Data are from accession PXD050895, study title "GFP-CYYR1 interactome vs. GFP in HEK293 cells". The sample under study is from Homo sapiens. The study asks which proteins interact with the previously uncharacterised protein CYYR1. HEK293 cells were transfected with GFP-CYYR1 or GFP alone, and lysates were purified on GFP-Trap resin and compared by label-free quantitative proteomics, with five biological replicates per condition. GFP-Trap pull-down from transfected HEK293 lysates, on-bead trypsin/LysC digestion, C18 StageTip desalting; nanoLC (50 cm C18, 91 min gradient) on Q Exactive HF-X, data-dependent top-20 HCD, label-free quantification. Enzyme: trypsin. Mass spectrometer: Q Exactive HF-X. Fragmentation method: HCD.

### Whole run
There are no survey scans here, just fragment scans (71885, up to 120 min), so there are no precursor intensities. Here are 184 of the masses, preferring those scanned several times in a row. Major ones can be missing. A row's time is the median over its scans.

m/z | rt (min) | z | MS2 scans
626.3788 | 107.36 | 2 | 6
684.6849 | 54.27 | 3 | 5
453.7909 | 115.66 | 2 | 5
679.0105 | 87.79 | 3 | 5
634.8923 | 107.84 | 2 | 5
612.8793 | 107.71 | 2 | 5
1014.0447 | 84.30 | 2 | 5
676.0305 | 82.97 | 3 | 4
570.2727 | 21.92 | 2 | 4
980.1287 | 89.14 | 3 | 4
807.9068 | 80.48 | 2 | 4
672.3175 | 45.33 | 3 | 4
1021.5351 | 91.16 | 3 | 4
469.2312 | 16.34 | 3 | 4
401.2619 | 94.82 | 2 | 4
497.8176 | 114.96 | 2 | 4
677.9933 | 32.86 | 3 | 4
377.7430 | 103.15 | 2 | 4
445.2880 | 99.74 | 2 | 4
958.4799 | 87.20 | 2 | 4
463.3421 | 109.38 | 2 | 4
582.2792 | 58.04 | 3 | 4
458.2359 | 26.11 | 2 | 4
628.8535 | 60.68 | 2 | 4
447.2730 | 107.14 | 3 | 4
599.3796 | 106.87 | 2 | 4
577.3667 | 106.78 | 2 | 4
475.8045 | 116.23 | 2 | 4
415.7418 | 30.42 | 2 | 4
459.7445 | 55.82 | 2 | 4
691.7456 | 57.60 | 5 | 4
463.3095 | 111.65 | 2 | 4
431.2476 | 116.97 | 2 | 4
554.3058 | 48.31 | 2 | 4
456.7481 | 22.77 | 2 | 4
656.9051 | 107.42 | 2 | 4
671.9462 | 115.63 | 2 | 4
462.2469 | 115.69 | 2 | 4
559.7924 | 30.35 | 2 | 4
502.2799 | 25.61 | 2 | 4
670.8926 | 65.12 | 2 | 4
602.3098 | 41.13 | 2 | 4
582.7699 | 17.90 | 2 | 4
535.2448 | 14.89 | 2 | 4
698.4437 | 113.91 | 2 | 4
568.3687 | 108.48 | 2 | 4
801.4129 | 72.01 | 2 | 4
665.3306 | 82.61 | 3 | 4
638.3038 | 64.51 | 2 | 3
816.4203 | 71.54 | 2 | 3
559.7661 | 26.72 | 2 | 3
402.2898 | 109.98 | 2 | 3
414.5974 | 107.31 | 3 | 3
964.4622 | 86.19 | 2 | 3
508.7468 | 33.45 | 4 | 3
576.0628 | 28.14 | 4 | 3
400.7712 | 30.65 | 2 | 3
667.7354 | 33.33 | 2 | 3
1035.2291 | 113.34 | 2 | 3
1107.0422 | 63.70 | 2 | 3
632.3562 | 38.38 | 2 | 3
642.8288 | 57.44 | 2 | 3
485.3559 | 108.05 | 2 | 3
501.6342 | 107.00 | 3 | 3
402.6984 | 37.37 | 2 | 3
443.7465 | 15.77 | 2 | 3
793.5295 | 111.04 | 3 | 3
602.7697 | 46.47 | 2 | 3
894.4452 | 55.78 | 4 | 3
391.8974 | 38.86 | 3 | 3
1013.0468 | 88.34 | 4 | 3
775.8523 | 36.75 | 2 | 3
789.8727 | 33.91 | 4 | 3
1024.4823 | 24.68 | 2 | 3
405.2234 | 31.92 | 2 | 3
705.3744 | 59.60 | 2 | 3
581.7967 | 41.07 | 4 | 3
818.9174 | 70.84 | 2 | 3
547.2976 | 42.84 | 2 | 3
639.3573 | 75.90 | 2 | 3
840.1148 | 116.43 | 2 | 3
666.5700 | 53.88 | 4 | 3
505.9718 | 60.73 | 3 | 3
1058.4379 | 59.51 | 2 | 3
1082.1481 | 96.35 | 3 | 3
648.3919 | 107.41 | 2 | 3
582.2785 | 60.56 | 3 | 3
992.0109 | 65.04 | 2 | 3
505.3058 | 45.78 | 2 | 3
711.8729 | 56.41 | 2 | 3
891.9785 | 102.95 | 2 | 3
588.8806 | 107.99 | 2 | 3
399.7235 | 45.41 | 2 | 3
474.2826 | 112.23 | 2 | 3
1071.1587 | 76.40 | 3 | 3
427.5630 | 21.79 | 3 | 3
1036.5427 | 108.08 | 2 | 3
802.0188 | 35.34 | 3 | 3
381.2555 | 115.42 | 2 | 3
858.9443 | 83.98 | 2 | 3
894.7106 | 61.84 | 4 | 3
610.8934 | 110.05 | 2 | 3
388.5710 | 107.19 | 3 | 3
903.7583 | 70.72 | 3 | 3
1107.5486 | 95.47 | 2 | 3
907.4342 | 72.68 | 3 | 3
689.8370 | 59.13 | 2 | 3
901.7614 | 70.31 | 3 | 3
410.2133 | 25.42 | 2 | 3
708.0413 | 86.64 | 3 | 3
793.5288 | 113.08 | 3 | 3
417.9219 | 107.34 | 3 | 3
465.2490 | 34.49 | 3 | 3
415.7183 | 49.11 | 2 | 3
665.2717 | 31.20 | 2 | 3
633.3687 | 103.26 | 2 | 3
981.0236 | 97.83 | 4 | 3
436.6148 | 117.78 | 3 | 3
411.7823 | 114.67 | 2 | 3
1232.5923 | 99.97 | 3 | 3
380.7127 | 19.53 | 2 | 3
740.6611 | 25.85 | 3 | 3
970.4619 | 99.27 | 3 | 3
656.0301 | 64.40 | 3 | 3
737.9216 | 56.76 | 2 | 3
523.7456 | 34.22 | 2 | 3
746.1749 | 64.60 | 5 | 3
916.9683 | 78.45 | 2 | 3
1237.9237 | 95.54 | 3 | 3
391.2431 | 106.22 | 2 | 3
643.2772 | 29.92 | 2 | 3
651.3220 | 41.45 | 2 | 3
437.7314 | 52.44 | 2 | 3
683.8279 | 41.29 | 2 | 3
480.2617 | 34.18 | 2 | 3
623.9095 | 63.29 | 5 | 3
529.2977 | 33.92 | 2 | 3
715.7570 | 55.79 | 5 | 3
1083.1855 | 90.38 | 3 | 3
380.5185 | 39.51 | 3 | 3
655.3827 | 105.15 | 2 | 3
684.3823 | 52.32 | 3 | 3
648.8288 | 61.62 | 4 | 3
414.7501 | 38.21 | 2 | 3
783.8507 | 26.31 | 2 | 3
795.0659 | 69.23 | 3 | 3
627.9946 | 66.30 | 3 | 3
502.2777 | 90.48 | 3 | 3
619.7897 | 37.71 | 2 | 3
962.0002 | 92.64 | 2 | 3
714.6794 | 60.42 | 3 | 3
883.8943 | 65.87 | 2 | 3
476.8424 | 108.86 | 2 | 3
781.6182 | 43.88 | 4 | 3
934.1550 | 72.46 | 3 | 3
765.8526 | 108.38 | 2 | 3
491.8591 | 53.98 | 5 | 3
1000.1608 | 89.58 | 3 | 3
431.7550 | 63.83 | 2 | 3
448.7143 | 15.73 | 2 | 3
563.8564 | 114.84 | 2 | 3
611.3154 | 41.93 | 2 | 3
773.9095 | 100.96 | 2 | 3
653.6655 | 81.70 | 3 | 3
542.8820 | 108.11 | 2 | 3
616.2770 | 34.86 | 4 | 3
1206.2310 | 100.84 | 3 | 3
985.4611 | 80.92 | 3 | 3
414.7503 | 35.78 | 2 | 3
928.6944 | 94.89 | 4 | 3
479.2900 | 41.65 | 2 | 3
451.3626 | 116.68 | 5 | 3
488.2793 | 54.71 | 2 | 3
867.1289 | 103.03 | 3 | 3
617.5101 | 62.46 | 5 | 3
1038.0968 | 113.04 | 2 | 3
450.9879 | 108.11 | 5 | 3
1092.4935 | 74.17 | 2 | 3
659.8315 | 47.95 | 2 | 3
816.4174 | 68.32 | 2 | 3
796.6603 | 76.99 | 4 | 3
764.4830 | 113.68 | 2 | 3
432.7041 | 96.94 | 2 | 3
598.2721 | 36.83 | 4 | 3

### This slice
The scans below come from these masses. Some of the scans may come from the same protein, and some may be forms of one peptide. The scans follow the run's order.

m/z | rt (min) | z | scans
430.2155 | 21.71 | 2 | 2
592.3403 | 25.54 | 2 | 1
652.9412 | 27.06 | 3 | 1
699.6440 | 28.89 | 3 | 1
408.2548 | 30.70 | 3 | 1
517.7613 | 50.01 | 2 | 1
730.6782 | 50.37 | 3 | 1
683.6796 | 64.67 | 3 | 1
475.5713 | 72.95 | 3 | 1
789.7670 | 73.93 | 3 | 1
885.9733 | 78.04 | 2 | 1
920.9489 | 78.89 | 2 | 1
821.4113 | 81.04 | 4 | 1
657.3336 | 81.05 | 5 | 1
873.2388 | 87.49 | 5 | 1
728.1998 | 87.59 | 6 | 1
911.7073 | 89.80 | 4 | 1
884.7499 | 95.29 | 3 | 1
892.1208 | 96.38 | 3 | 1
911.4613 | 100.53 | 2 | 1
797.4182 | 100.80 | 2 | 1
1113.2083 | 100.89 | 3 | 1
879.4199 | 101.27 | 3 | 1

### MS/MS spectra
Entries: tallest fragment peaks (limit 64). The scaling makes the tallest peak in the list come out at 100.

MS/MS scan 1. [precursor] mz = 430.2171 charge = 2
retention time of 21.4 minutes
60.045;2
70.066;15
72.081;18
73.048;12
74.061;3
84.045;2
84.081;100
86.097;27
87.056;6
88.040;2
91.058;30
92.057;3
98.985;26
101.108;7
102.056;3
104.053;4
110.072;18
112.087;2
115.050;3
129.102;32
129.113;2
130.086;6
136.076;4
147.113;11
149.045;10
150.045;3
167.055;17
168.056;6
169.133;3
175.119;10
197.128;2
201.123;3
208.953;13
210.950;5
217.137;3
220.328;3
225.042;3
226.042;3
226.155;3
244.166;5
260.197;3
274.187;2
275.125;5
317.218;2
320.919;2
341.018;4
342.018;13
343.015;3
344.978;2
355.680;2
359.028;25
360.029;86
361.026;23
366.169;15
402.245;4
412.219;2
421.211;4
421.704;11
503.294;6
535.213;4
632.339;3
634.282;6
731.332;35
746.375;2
Peak annotations: none made
Likeliest peptide: unknown

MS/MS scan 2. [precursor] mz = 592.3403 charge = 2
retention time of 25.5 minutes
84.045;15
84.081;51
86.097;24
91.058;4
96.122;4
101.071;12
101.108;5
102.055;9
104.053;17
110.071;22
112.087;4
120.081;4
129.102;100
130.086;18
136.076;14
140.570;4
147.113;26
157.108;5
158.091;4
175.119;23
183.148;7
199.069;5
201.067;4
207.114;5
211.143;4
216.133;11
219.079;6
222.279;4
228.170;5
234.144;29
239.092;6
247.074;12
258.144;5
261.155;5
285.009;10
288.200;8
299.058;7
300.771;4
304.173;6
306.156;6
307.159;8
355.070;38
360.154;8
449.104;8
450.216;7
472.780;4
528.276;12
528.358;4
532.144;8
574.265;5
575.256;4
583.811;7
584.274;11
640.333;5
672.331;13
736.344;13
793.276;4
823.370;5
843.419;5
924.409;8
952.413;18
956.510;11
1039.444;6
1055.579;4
Peak annotations:
y1: 147.11
y6: 843.42
y7: 956.51
y8: 1055.58
b2: 228.17
y1-18: 129.10
y1-17: 130.09
y2-18: 258.14
b2-17: 211.14
a1: 101.11
imm(E-18): 84.05
imm(K-17): 84.08
imm(L/I): 86.10
imm(E): 102.06
imm(F): 120.08
imm(Y): 136.08
Likeliest peptide: KVIEYFKEK [0.99]

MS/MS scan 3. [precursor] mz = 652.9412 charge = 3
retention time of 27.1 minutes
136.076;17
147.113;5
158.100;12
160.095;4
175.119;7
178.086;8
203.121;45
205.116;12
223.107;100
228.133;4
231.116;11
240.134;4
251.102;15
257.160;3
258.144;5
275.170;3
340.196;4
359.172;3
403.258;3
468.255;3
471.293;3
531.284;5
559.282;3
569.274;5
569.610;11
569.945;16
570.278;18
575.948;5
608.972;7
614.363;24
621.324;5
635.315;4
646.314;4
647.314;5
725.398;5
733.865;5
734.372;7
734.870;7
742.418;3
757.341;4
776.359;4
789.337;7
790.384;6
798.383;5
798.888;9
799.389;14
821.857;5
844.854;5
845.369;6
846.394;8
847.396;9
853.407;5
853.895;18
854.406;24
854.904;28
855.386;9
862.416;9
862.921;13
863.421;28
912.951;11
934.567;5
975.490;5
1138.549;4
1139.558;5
Peak annotations:
y1: 147.11
y2: 275.17
y5: 614.36
y6: 742.42
y9^2: 559.28
y13^2: 789.34
b2: 251.10
y2-18: 257.16
y2-17: 258.14
y6-17: 725.40
y13-64^2: 757.34
y14-18^2: 844.85
a2: 223.11
internal PNK: 340.20
internal QPNK: 468.26
imm(Y): 136.08
Likeliest peptide: SYEDDDDM[Oxidation]DLQPNKQK [0.90]
Probable co-eluting peptide: MVQEAEKYKAEDEVQR/3 at m/z 651.65, with y1 175.12, b2 231.12, b3 359.17, y4 531.28, y5 646.31, y7 846.39

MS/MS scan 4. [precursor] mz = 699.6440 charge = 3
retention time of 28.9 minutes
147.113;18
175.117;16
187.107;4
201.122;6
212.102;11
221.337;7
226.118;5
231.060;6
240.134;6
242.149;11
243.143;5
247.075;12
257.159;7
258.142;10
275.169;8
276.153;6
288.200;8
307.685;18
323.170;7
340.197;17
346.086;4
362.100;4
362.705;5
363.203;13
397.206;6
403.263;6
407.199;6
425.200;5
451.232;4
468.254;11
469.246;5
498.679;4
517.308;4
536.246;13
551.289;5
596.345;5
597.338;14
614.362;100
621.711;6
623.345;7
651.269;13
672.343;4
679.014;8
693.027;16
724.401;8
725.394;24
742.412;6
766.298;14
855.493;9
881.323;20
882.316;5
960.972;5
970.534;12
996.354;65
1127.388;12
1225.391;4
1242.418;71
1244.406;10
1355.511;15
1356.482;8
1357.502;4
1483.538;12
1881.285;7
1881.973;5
Compared with scan 3, this peptide measures about 140.11 Da heavier. Recurring here: that scan's y1, y2, y5 and y6.
Peak annotations:
y1: 147.11
y2: 275.17
y3: 403.26
y4: 517.31
y5: 614.36
y5^2: 307.69
y6: 742.41
y7: 855.49
y8: 970.53
y9^2: 551.29
b3: 407.20
b4: 536.25
b5: 651.27
b6: 766.30
b7: 881.32
b8: 996.35
b8^2: 498.68
b9: 1127.39
b10: 1242.42
b10^2: 621.71
b11: 1355.51
b12: 1483.54
y2-18: 257.16
y2-17: 258.14
y5-17: 597.34
y6-17: 725.39
y6-17^2: 363.20
b10-17: 1225.39
internal PN: 212.10
internal QP: 226.12
internal DD: 231.06
internal LQ: 242.15
internal NK: 243.14
internal DM: 247.08
internal PNK: 340.20
internal DDD: 346.09
internal DDM: 362.10
internal QPNK: 468.25
Likeliest peptide: RSYEDDDDMDLQPNKQK [0.99]

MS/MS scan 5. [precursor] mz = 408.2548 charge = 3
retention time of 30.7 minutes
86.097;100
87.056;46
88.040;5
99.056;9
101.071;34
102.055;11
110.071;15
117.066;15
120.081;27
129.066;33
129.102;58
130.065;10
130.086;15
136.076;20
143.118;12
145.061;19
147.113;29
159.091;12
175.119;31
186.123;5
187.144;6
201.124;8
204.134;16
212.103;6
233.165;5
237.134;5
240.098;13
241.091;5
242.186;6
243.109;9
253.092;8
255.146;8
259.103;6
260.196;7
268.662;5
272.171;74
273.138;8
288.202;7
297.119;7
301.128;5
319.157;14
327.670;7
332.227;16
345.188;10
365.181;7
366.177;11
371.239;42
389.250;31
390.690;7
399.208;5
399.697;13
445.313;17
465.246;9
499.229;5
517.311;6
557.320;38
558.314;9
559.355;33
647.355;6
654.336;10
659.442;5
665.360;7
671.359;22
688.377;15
Peak annotations:
y1: 147.11
y2: 204.13
y3: 332.23
y4: 445.31
y6: 659.44
b3: 366.18
b4: 465.25
b6: 665.36
y1-18: 129.10
y1-17: 130.09
y2-18: 186.12
b6-18: 647.36
a2: 201.12
imm(L/I): 86.10
imm(D): 88.04
imm(H): 110.07
Likeliest peptide: LDHVVTIIKGK [0.99]

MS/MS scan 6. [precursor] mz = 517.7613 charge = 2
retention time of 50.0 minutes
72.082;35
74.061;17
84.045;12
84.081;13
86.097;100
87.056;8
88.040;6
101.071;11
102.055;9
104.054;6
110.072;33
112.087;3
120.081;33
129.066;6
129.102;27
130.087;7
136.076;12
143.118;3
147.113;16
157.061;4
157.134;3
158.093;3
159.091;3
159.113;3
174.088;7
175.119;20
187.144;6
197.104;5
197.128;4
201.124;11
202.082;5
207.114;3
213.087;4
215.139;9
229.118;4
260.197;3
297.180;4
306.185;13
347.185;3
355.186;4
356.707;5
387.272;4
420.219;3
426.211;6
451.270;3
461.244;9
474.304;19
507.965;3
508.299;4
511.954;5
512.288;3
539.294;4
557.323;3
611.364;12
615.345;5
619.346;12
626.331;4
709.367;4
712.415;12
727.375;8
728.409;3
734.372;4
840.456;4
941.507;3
Peak annotations:
y1: 147.11
y2: 260.20
y5: 619.35
y6: 734.37
b2: 202.08
y1-18: 129.10
y1-17: 130.09
a1: 87.06
a2: 174.09
imm(V): 72.08
imm(K-17): 84.08
imm(L/I): 86.10
imm(D): 88.04
imm(F): 120.08
Likeliest peptide: NSVDPDFLK [0.99]
Probable co-eluting peptide: GRPDLSTLTHSIVR/3 at m/z 517.96, with y1 175.12, y3 387.27, b4 426.21, y4 474.30, b5 539.29, y5 611.36, y6 712.42, b7 727.38, b8 840.46, b9 941.51

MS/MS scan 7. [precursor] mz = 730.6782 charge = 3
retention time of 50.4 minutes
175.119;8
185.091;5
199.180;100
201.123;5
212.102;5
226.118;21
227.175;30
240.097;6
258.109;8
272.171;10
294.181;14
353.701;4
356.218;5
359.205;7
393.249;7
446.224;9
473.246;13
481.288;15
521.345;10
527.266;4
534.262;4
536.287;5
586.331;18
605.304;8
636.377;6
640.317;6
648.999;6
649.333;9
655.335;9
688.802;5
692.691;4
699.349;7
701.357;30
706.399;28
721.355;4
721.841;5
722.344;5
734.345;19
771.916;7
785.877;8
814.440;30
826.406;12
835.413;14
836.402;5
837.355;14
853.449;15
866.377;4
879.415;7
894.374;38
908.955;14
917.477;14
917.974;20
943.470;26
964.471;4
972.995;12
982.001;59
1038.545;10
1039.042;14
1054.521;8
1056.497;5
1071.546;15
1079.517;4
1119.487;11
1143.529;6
Peak annotations:
y1: 175.12
y2: 272.17
y3: 359.21
y4: 473.25
y5: 586.33
y6: 701.36
y7: 814.44
y9: 1071.55
b4: 534.26
b5: 605.30
b6: 734.35
b7: 837.36
b8: 894.37
b10: 1119.49
b12^2: 688.80
y9-17: 1054.52
y9-18^2: 527.27
y11-17^2: 640.32
a8: 866.38
Likeliest peptide: YRDVAECGPQQELDLNSPR [0.99]
Probable co-eluting peptide: QRPVPQPSSASLDEYTLM[Oxidation]R/3 at m/z 731.03, with b4 481.29, y4 536.29, y5 699.35, b6 706.40, y8 1056.50, y9 1143.53

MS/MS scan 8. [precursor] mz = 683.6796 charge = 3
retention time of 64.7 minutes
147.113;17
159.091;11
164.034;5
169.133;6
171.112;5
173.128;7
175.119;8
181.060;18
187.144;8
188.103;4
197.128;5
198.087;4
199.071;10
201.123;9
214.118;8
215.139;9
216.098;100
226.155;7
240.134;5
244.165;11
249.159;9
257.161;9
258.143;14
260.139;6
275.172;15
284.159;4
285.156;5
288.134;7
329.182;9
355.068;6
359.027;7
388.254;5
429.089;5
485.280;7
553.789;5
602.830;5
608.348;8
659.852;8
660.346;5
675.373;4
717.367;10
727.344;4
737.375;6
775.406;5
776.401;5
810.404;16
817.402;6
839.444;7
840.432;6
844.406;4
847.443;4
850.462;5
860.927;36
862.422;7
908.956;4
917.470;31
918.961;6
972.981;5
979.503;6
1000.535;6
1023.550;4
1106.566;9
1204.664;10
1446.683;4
Peak annotations:
y1: 147.11
y2: 275.17
y3: 388.25
y6: 737.38
y7: 850.46
y8: 979.50
y10: 1204.66
y10^2: 602.83
y11^2: 659.85
y12^2: 717.37
y13^2: 810.40
y14^2: 860.93
y15^2: 917.47
b2: 216.10
b3: 329.18
y2-18: 257.16
y2-17: 258.14
y15-17^2: 908.96
y16-17^2: 972.98
b2-18: 198.09
b2-17: 199.07
a2: 188.10
internal IT-28: 187.14
internal IT-18: 197.13
internal IT: 215.14
internal PK: 226.16
internal TW-28: 260.14
internal TW: 288.13
imm(W): 159.09
Likeliest peptide: SQITWDNPKELEGYIQK [0.99]

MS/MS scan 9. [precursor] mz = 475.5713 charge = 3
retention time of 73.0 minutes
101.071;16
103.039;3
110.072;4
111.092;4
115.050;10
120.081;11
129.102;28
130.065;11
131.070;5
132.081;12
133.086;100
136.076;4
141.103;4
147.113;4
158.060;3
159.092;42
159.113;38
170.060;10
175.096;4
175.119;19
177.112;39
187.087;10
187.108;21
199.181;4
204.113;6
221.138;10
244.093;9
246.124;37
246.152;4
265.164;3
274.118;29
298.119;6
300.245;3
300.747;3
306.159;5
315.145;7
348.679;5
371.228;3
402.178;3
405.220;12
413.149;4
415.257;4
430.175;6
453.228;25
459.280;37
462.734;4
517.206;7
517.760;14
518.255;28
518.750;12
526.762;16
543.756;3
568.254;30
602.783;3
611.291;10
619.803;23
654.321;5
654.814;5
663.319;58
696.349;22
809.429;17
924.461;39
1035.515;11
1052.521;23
Peak annotations:
y1: 175.12
y2: 306.16
y3: 453.23
y4: 568.25
y5: 696.35
y5^2: 348.68
y6: 809.43
y6^2: 405.22
y7: 924.46
y7^2: 462.73
y8: 1052.52
y8^2: 526.76
y9^2: 619.80
y10^2: 663.32
b2: 187.11
y8-18^2: 517.76
y8-17^2: 518.26
y9-17^2: 611.29
a2: 159.11
internal QD: 244.09
internal SW-28: 246.12
internal SW: 274.12
internal WQ: 315.15
internal SWQ: 402.18
internal WQD: 430.18
internal SWQD: 517.21
imm(Q): 101.07
imm(F): 120.08
imm(W): 159.09
Likeliest peptide: VSWQDLKDFMR [0.99]

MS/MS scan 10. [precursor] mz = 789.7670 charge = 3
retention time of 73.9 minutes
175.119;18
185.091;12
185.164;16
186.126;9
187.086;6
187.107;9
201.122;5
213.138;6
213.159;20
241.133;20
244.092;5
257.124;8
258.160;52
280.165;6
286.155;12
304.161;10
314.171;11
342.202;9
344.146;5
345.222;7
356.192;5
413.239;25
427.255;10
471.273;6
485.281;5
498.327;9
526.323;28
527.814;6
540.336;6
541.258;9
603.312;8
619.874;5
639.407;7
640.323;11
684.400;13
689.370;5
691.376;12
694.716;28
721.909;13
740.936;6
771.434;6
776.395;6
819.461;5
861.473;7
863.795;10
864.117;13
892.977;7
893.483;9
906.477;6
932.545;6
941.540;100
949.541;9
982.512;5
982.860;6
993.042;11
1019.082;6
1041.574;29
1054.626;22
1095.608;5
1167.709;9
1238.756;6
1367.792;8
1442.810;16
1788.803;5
Peak annotations:
y6: 691.38
y7: 819.46
y8: 932.55
y9: 1095.61
y12: 1442.81
y12^2: 721.91
y13^2: 771.43
y15^2: 892.98
y16^2: 949.54
y17^2: 993.04
y18^2: 1041.57
y18^3: 694.72
b2: 286.16
a2: 258.16
internal PSLNE: 541.26
internal PSLNEV: 640.32
y15^2 iso1: 893.48
Likeliest peptide: WVPSLNEVPLHYLKPNSFVK [0.99]
Probable co-eluting peptide: VLEALLPLKGLEER/2 at m/z 790.47, with y1 175.12, b2 213.16, y2 304.16, b3 342.20, b4 413.24, b5 526.32, b6 639.41, y8 941.54, y9 1054.63, y10 1167.71, y12 1367.79

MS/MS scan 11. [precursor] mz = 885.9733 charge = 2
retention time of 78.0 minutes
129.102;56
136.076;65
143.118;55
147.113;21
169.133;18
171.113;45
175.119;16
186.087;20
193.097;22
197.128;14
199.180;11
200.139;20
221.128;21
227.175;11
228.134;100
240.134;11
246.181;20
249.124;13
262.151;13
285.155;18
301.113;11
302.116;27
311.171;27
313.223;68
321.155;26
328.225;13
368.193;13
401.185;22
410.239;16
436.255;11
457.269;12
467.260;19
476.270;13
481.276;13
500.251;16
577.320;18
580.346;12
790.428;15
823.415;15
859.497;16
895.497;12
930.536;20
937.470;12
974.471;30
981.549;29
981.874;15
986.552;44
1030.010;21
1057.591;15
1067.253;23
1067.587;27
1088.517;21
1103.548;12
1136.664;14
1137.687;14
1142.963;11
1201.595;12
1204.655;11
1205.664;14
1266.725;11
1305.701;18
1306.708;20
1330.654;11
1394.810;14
Peak annotations:
y1: 175.12
y9: 974.47
y10: 1088.52
y11: 1201.60
y12: 1330.65
b2: 227.18
b3: 328.23
a2: 199.18
Likeliest peptide: LITIEINPDCAAITQR [0.90]
Probable co-eluting peptide: IGGIGTVPVGRVETGVLKPGM[Oxidation]VVTFAPVNVTTEVK/4 at m/z 885.25, with y1 147.11, b2 171.11, b3 228.13, y2 246.18, y4 476.27, y5 577.32, y7 790.43, y9 986.55, y10 1057.59, y11 1204.66, y12 1305.70

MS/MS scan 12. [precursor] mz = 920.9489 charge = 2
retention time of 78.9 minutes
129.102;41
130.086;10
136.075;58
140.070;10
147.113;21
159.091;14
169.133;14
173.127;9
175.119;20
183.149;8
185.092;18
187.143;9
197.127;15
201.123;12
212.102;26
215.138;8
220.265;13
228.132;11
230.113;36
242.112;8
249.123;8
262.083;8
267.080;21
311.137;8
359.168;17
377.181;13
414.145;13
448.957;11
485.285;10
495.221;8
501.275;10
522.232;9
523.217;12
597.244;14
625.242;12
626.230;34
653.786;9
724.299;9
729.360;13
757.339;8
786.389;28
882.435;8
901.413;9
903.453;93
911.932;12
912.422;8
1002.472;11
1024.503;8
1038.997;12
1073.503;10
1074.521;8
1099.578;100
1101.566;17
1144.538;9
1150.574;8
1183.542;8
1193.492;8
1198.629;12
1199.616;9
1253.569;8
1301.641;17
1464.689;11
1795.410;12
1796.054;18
Peak annotations:
y1: 147.11
y8: 903.45
y10: 1099.58
y11: 1198.63
y12: 1301.64
b2: 230.11
b3: 377.18
y1-18: 129.10
y1-17: 130.09
b2-18: 212.10
b3-18: 359.17
b4-18: 522.23
b4-17: 523.22
b5-18: 625.24
b5-17: 626.23
b6-18: 724.30
precursor-18^2: 911.93
precursor-17^2: 912.42
internal VP-28: 169.13
internal VP: 197.13
internal TF: 249.12
internal YC: 267.08
internal FY: 311.14
internal FYC: 414.15
imm(Y): 136.08
imm(W): 159.09
Likeliest peptide: QTFYCVPVPGESTWVK [0.90]

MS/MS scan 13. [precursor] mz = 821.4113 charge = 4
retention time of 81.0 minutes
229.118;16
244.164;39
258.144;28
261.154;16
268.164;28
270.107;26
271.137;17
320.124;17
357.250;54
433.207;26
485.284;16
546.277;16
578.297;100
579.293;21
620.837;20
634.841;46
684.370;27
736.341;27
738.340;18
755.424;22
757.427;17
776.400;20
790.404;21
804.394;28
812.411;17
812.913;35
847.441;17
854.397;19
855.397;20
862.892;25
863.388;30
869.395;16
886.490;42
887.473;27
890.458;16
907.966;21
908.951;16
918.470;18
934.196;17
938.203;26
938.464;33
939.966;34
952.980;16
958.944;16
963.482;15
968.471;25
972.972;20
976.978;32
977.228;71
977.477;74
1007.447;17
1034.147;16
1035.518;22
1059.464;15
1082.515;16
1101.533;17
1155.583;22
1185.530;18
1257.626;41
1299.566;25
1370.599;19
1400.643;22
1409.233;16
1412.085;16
Peak annotations:
y2: 261.15
y7: 855.40
y8: 968.47
y9: 1082.52
y10: 1185.53
y11: 1299.57
y12: 1370.60
b5: 546.28
b8: 886.49
b11: 1155.58
b11^2: 578.30
b12^2: 634.84
b13^2: 684.37
internal PGD: 270.11
internal GFD: 320.12
internal LGFD: 433.21
Likeliest peptide: THLGHLLNPGDLVLGFDLANCNLNDEHVNK [0.90]

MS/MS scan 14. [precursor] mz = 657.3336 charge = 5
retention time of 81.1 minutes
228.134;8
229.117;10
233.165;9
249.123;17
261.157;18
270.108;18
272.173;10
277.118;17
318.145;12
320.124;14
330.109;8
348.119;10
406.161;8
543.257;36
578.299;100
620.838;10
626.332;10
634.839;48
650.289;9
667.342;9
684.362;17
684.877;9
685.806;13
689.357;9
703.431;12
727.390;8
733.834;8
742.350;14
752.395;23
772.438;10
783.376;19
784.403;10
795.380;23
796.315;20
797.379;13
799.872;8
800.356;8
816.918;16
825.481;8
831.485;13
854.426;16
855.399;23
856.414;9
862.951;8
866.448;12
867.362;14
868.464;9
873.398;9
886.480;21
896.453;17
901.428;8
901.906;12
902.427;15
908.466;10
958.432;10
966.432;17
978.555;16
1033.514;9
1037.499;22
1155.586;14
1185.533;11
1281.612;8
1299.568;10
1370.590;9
The same neutral mass as scan 13, in a different charge state and at about the same time. Recurring here: scan 13's b11^2, b12^2, b13^2, y2, y7, y10, y11 and y12.
Peak annotations:
y2: 261.16
y5: 626.33
y7: 855.40
y10: 1185.53
y11: 1299.57
y11^2: 650.29
y12: 1370.59
y12^2: 685.81
y13^2: 742.35
y14^2: 799.87
y15^2: 873.40
y16^2: 901.91
b7: 772.44
b8: 886.48
b11: 1155.59
b11^2: 578.30
b12^2: 634.84
b13^2: 684.36
y13-17^2: 733.83
b8-18: 868.46
internal PGD: 270.11
internal GFD: 320.12
Likeliest peptide: THLGHLLNPGDLVLGFDLANCNLNDEHVNK [0.99]

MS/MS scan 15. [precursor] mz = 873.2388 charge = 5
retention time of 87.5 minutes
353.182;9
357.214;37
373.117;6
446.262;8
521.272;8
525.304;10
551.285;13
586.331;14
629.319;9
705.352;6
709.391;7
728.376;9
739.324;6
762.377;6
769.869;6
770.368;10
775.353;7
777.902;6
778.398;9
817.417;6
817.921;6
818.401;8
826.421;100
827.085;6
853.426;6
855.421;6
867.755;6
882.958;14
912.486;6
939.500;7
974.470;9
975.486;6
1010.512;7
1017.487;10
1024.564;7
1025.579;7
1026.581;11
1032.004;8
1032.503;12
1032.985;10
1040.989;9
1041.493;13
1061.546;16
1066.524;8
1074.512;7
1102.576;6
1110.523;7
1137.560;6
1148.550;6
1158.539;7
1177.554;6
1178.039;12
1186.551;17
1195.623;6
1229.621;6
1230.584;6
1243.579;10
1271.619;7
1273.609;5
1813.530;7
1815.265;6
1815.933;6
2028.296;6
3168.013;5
Peak annotations:
y5: 586.33
y14^2: 777.90
y15^2: 826.42
y15^3: 551.29
y16^2: 882.96
y17^2: 939.50
y19^2: 1024.56
b17^2: 1040.99
b20^2: 1186.55
y11-18: 1271.62
y15-18^2: 817.42
y15-17^2: 817.92
b16-18^2: 974.47
b20-18^2: 1177.55
b20-17^2: 1178.04
y14^2 iso1: 778.40
b17^2 iso1: 1041.49
Likeliest peptide: QHEDFVWLHDTLIETTDYAGLIIPPAPTKPDFDGPREK [0.60]; alternatively none of these [0.40]

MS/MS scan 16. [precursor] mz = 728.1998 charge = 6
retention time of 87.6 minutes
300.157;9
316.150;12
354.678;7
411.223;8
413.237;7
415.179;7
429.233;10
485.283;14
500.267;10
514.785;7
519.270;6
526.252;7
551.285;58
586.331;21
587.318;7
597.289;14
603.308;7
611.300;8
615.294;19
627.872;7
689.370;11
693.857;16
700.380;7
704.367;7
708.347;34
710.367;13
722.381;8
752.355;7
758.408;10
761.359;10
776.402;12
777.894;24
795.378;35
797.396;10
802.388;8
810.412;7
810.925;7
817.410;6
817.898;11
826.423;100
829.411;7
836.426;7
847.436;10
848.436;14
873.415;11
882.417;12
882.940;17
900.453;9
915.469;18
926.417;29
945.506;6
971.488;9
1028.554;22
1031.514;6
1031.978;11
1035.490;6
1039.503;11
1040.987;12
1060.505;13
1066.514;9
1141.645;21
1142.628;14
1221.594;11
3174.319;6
Peak annotations:
y5: 586.33
y7: 848.44
y9: 1060.51
y12^2: 693.86
y14^2: 777.89
y15^2: 826.42
y15^3: 551.29
b12^2: 761.36
b13^2: 817.90
b14^2: 882.42
b17^2: 1040.99
y15-18^2: 817.41
b12-18^2: 752.36
b14-18^2: 873.42
b17-18^2: 1031.98
Likeliest peptide: QHEDFVWLHDTLIETTDYAGLIIPPAPTKPDFDGPREK as its M+2 isotope [0.90]

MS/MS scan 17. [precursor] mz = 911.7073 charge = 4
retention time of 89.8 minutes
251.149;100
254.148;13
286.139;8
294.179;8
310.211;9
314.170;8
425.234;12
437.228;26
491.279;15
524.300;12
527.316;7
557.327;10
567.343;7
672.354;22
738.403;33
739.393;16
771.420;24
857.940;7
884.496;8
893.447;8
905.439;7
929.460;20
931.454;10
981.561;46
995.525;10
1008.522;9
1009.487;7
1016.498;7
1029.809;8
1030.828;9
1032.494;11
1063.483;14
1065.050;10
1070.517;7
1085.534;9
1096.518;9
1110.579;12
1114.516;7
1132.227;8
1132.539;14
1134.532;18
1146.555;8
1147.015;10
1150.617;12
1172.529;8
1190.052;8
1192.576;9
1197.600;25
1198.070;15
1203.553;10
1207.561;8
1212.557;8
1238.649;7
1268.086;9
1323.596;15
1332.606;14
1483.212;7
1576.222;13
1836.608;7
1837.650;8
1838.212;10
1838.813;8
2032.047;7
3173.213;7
Peak annotations:
y5: 557.33
y6: 672.35
y7: 771.42
y8: 884.50
y9: 981.56
y9^2: 491.28
b2: 251.15
b3: 437.23
b10: 1332.61
b19^2: 1147.02
b20^2: 1203.55
b26^3: 1029.81
b22-17^2: 1323.60
internal PLV: 310.21
internal VDV: 314.17
Likeliest peptide: IHWWENVYGFDM[Oxidation]SCIKD[Dehydrated]VAIKEPLVDVVDPK [0.10]; alternatively IHWWENVYGFD[Dehydrated]M[Oxidation]SCIKDVAIKEPLVDVVDPK [0.10]; alternatively IHWWENVYGFDM[Oxidation]S[Dehydrated]CIKDVAIKEPLVDVVDPK [0.10]; alternatively none of these [0.70]

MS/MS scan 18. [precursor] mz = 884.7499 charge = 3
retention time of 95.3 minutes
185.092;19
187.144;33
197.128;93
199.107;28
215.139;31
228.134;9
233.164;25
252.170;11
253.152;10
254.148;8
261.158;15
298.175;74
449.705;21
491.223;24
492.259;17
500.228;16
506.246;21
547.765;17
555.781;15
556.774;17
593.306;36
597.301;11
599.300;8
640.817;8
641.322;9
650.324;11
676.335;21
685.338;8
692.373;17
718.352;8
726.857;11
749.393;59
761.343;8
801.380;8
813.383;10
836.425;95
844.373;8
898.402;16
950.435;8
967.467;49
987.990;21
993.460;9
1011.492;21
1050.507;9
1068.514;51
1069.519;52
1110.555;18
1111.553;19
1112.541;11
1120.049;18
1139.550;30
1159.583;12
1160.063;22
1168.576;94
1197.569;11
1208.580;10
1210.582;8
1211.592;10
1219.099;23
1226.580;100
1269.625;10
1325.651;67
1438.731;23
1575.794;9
Peak annotations:
y16^2: 950.44
y18^2: 1050.51
b2: 261.16
b10: 1197.57
y15-17^2: 898.40
a2: 233.16
Likeliest peptide: FLEYSISDEITKAVEDDFVEM[Oxidation]R [0.60]; alternatively none of these [0.40]
Probable co-eluting peptide: LTTPTYGDLNHLVSATMSGVTTCLR/3 at m/z 884.44, with b2 215.14, y4 492.26, y5 593.31, y6 692.37, y7 749.39, y8 836.43, y9 967.47, y10 1068.51, y11 1139.55, y12 1226.58, y13 1325.65, y14 1438.73, y15 1575.79

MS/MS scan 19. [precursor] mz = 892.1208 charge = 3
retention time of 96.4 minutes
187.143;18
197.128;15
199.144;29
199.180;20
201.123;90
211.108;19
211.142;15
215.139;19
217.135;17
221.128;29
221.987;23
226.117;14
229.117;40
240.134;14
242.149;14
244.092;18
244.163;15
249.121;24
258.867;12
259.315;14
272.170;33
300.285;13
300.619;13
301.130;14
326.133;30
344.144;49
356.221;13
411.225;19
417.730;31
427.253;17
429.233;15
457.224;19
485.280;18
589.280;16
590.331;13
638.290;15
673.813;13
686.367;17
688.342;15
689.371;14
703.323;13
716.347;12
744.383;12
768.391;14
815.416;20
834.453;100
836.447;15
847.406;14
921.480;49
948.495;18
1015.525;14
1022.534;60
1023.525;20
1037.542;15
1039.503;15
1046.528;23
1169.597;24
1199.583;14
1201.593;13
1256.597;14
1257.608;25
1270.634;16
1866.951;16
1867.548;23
Peak annotations:
y4^2: 244.16
y5: 590.33
y7: 834.45
y7^2: 417.73
y8: 921.48
y9: 1022.53
y10: 1169.60
y11: 1270.63
b2: 229.12
b3: 344.14
b4: 457.22
b8: 948.50
b2-18: 211.11
b3-18: 326.13
b6-18: 703.32
b13-18^2: 744.38
a2: 201.12
a4: 429.23
internal LT-28: 187.14
internal LT-18: 197.13
internal LT: 215.14
internal TF-28: 221.13
internal LQ: 242.15
internal TF: 249.12
internal PFCLQ: 589.28
internal PFCLQV: 688.34
Likeliest peptide: EVDIYTVKVEDLTFTSPFCLQVK [0.90]

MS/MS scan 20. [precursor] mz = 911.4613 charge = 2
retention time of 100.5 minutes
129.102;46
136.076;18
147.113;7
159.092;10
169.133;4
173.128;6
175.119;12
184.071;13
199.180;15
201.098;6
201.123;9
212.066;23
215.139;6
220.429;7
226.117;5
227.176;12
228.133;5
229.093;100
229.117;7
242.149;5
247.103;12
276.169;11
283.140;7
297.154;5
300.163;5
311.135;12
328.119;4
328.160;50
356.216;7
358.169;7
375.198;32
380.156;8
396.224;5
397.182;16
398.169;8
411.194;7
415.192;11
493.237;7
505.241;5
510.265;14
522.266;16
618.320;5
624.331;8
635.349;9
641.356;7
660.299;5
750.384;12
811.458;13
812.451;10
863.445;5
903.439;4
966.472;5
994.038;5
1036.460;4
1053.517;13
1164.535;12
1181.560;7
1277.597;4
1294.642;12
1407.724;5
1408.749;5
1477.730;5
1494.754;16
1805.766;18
Peak annotations:
y2: 247.10
y3: 375.20
y4: 522.27
y5: 635.35
y8: 966.47
y10: 1181.56
y11: 1294.64
y12: 1407.72
y13: 1494.75
b2: 229.09
b3: 328.16
b4: 415.19
b6: 641.36
y3-17: 358.17
y4-17: 505.24
y5-17: 618.32
y10-17: 1164.54
y13-17: 1477.73
b2-17: 212.07
b3-17: 311.14
b4-18: 397.18
b4-17: 398.17
b5-18: 510.27
b6-17: 624.33
a2: 201.10
a3: 300.16
internal SL-28: 173.13
internal LL-28: 199.18
internal SL: 201.12
internal LL: 227.18
internal ID: 229.12
internal LQ: 242.15
internal FK: 276.17
Likeliest peptide: NNVSLLQSCIDLFKNN [0.99]

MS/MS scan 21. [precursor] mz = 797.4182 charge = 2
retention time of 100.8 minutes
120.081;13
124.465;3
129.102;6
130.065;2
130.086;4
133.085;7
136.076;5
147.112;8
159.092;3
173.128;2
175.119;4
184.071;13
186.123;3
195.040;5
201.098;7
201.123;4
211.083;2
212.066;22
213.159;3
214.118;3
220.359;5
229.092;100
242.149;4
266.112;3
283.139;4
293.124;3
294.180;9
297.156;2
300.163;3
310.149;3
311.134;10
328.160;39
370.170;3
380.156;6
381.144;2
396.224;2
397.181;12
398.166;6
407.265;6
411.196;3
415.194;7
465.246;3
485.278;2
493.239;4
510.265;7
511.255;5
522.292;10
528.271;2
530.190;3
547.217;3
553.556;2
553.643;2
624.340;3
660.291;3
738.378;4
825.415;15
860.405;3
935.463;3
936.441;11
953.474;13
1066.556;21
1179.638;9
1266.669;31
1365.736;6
Compared with scan 20, this peptide measures about 228.09 Da lighter. Shared peaks include scan 20's b2, b3 and b4. Shifted by that mass: that scan's y3 to 147.11 (y1 here), y4 to 294.18 (y2 here), y5 to 407.27 (y3 here), y8 to 738.38 (y6 here), y10 to 953.47 (y8 here).
Peak annotations:
y1: 147.11
y2: 294.18
y3: 407.27
y4: 522.29
y6: 738.38
y7: 825.42
y8: 953.47
y9: 1066.56
y10: 1179.64
y11: 1266.67
y12: 1365.74
b2: 229.09
b3: 328.16
b4: 415.19
b5: 528.27
y1-18: 129.10
y1-17: 130.09
y8-18: 935.46
y8-17: 936.44
b2-18: 211.08
b2-17: 212.07
b3-18: 310.15
b3-17: 311.13
b4-18: 397.18
b4-17: 398.17
b5-18: 510.27
a2: 201.10
a3: 300.16
internal SL-28: 173.13
internal NV-28: 186.12
internal SL: 201.12
internal NV: 214.12
internal LQ: 242.15
imm(F): 120.08
Likeliest peptide: NNVSLLQSCIDLFK [0.99]

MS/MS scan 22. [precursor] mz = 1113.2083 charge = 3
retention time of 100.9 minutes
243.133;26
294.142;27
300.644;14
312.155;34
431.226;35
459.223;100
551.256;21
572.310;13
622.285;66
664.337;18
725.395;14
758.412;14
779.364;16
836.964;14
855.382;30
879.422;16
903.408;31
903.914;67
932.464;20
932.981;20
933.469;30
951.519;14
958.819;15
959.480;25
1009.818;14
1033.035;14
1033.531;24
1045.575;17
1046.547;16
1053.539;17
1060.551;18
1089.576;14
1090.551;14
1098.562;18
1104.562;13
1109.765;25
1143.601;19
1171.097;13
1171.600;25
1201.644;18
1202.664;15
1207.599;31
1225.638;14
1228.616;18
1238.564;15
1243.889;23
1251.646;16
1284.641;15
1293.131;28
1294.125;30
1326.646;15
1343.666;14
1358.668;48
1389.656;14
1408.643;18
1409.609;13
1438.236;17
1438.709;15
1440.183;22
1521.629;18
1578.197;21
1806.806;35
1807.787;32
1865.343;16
Peak annotations:
y10: 1060.55
y11: 1207.60
y17^2: 932.98
y19^2: 1033.04
y20^2: 1089.58
y21^2: 1171.10
y22^2: 1228.62
y23^2: 1293.13
y24^2: 1358.67
y25^2: 1440.18
b3: 312.16
b4: 459.22
b5: 622.29
y23-17^2: 1284.64
b3-18: 294.14
a4: 431.23
y19^2 iso1: 1033.53
y21^2 iso1: 1171.60
Likeliest peptide: [Gln->pyro-Glu]-QTVFYMEDYLTVKTGEEIFGTIGM[Oxidation]RPNAK [0.90]

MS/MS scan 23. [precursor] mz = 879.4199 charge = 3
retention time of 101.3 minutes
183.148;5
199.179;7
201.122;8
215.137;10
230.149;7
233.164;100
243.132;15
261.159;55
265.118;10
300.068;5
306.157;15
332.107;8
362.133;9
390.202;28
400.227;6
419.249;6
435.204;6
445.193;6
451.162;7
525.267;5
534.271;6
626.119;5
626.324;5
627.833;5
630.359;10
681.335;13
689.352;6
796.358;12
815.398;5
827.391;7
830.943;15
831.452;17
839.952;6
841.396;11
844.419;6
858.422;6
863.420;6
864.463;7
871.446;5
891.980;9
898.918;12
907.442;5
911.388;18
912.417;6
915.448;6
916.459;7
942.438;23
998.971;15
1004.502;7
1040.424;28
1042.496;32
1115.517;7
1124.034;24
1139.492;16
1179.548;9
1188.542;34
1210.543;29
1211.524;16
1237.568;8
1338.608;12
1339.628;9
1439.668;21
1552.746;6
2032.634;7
Peak annotations:
y2: 306.16
y3: 435.20
y4: 534.27
y5: 681.34
y6: 796.36
y7: 911.39
y8: 1040.42
y9: 1139.49
y10: 1210.54
y11: 1338.61
y12: 1439.67
y13: 1552.75
y14^2: 841.40
y15^2: 898.92
y16^2: 942.44
y17^2: 998.97
y18^2: 1042.50
y19^2: 1124.03
y20^2: 1188.54
b2: 261.16
b3: 390.20
b15^2: 863.42
y19-17^2: 1115.52
b10-18: 1179.55
b16-17^2: 912.42
a2: 233.16
internal SI: 201.12
internal IT: 215.14
internal TK: 230.15
internal LE: 243.13
internal SDE: 332.11
internal ISDE: 445.19
Likeliest peptide: FLEYSISDEITKAVEDDFVEMR [0.99]

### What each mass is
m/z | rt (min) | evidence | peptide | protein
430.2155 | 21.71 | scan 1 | no label | -
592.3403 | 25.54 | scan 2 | KVIEYFKEK | MCMBP
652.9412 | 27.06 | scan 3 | SYEDDDDM[Oxidation]DLQPNKQK | MCMBP
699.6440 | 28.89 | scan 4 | RSYEDDDDMDLQPNKQK | MCMBP
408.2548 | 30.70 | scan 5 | LDHVVTIIKGK | PRMT1
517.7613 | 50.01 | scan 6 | NSVDPDFLK | DYNC2H1
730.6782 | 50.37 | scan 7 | YRDVAECGPQQELDLNSPR | MCMBP
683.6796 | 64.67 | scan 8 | SQITWDNPKELEGYIQK | DYNC2H1
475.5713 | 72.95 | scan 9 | VSWQDLKDFMR | SRSF5
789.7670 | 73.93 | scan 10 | WVPSLNEVPLHYLKPNSFVK | MCMBP
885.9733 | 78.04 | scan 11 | LITIEINPDCAAITQR | COMT
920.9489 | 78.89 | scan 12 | QTFYCVPVPGESTWVK | MCMBP
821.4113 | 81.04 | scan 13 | THLGHLLNPGDLVLGFDLANCNLNDEHVNK | NMD3
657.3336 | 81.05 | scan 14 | THLGHLLNPGDLVLGFDLANCNLNDEHVNK | NMD3
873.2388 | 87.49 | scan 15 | QHEDFVWLHDTLIETTDYAGLIIPPAPTKPDFDGPREK (uncertain) | SNX5, if the peptide is right
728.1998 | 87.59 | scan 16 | QHEDFVWLHDTLIETTDYAGLIIPPAPTKPDFDGPREK as its M+2 isotope | SNX5
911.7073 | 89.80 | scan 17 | IHWWENVYGFDM[Oxidation]SCIKD[Dehydrated]VAIKEPLVDVVDPK (only a guess) | PRMT1, if the peptide is right
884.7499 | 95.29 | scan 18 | FLEYSISDEITKAVEDDFVEM[Oxidation]R (uncertain) | MCMBP, if the peptide is right
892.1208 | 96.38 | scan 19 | EVDIYTVKVEDLTFTSPFCLQVK | PRMT1
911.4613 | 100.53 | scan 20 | NNVSLLQSCIDLFKNN | SNX5
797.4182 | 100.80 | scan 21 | NNVSLLQSCIDLFK | SNX5
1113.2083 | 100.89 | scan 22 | [Gln->pyro-Glu]-QTVFYMEDYLTVKTGEEIFGTIGM[Oxidation]RPNAK | PRMT1
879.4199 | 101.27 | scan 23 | FLEYSISDEITKAVEDDFVEMR | MCMBP

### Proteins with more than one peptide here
- Scans 2, 3, 4, 7, 10, 12 and 23: 7 peptides of Mini-chromosome maintenance complex-binding protein (MCMBP, Q9BTE3). These scans cover residues 31-39, 48-67, 102-120, 127-142, 166-182 and 560-581 of its 642 residues. Scan 18 may belong here too.
- Scans 5, 19 and 22: 3 peptides of Protein arginine N-methyltransferase 1 (PRMT1, Q99873). These scans cover residues 135-145, 254-276 and 314-342 of its 371 residues. Scan 17 may belong here too.
- Scans 6 and 8: 2 peptides of Cytoplasmic dynein 2 heavy chain 1 (DYNC2H1, Q8NCM8). These scans cover residues 661-677 and 2845-2853 of its 4307 residues.
- Scans 16, 20 and 21: 3 peptides of Sorting nexin-5 (SNX5, Q9Y5X3). These scans cover residues 68-105 and 389-404 of its 404 residues. Scan 15 may belong here too.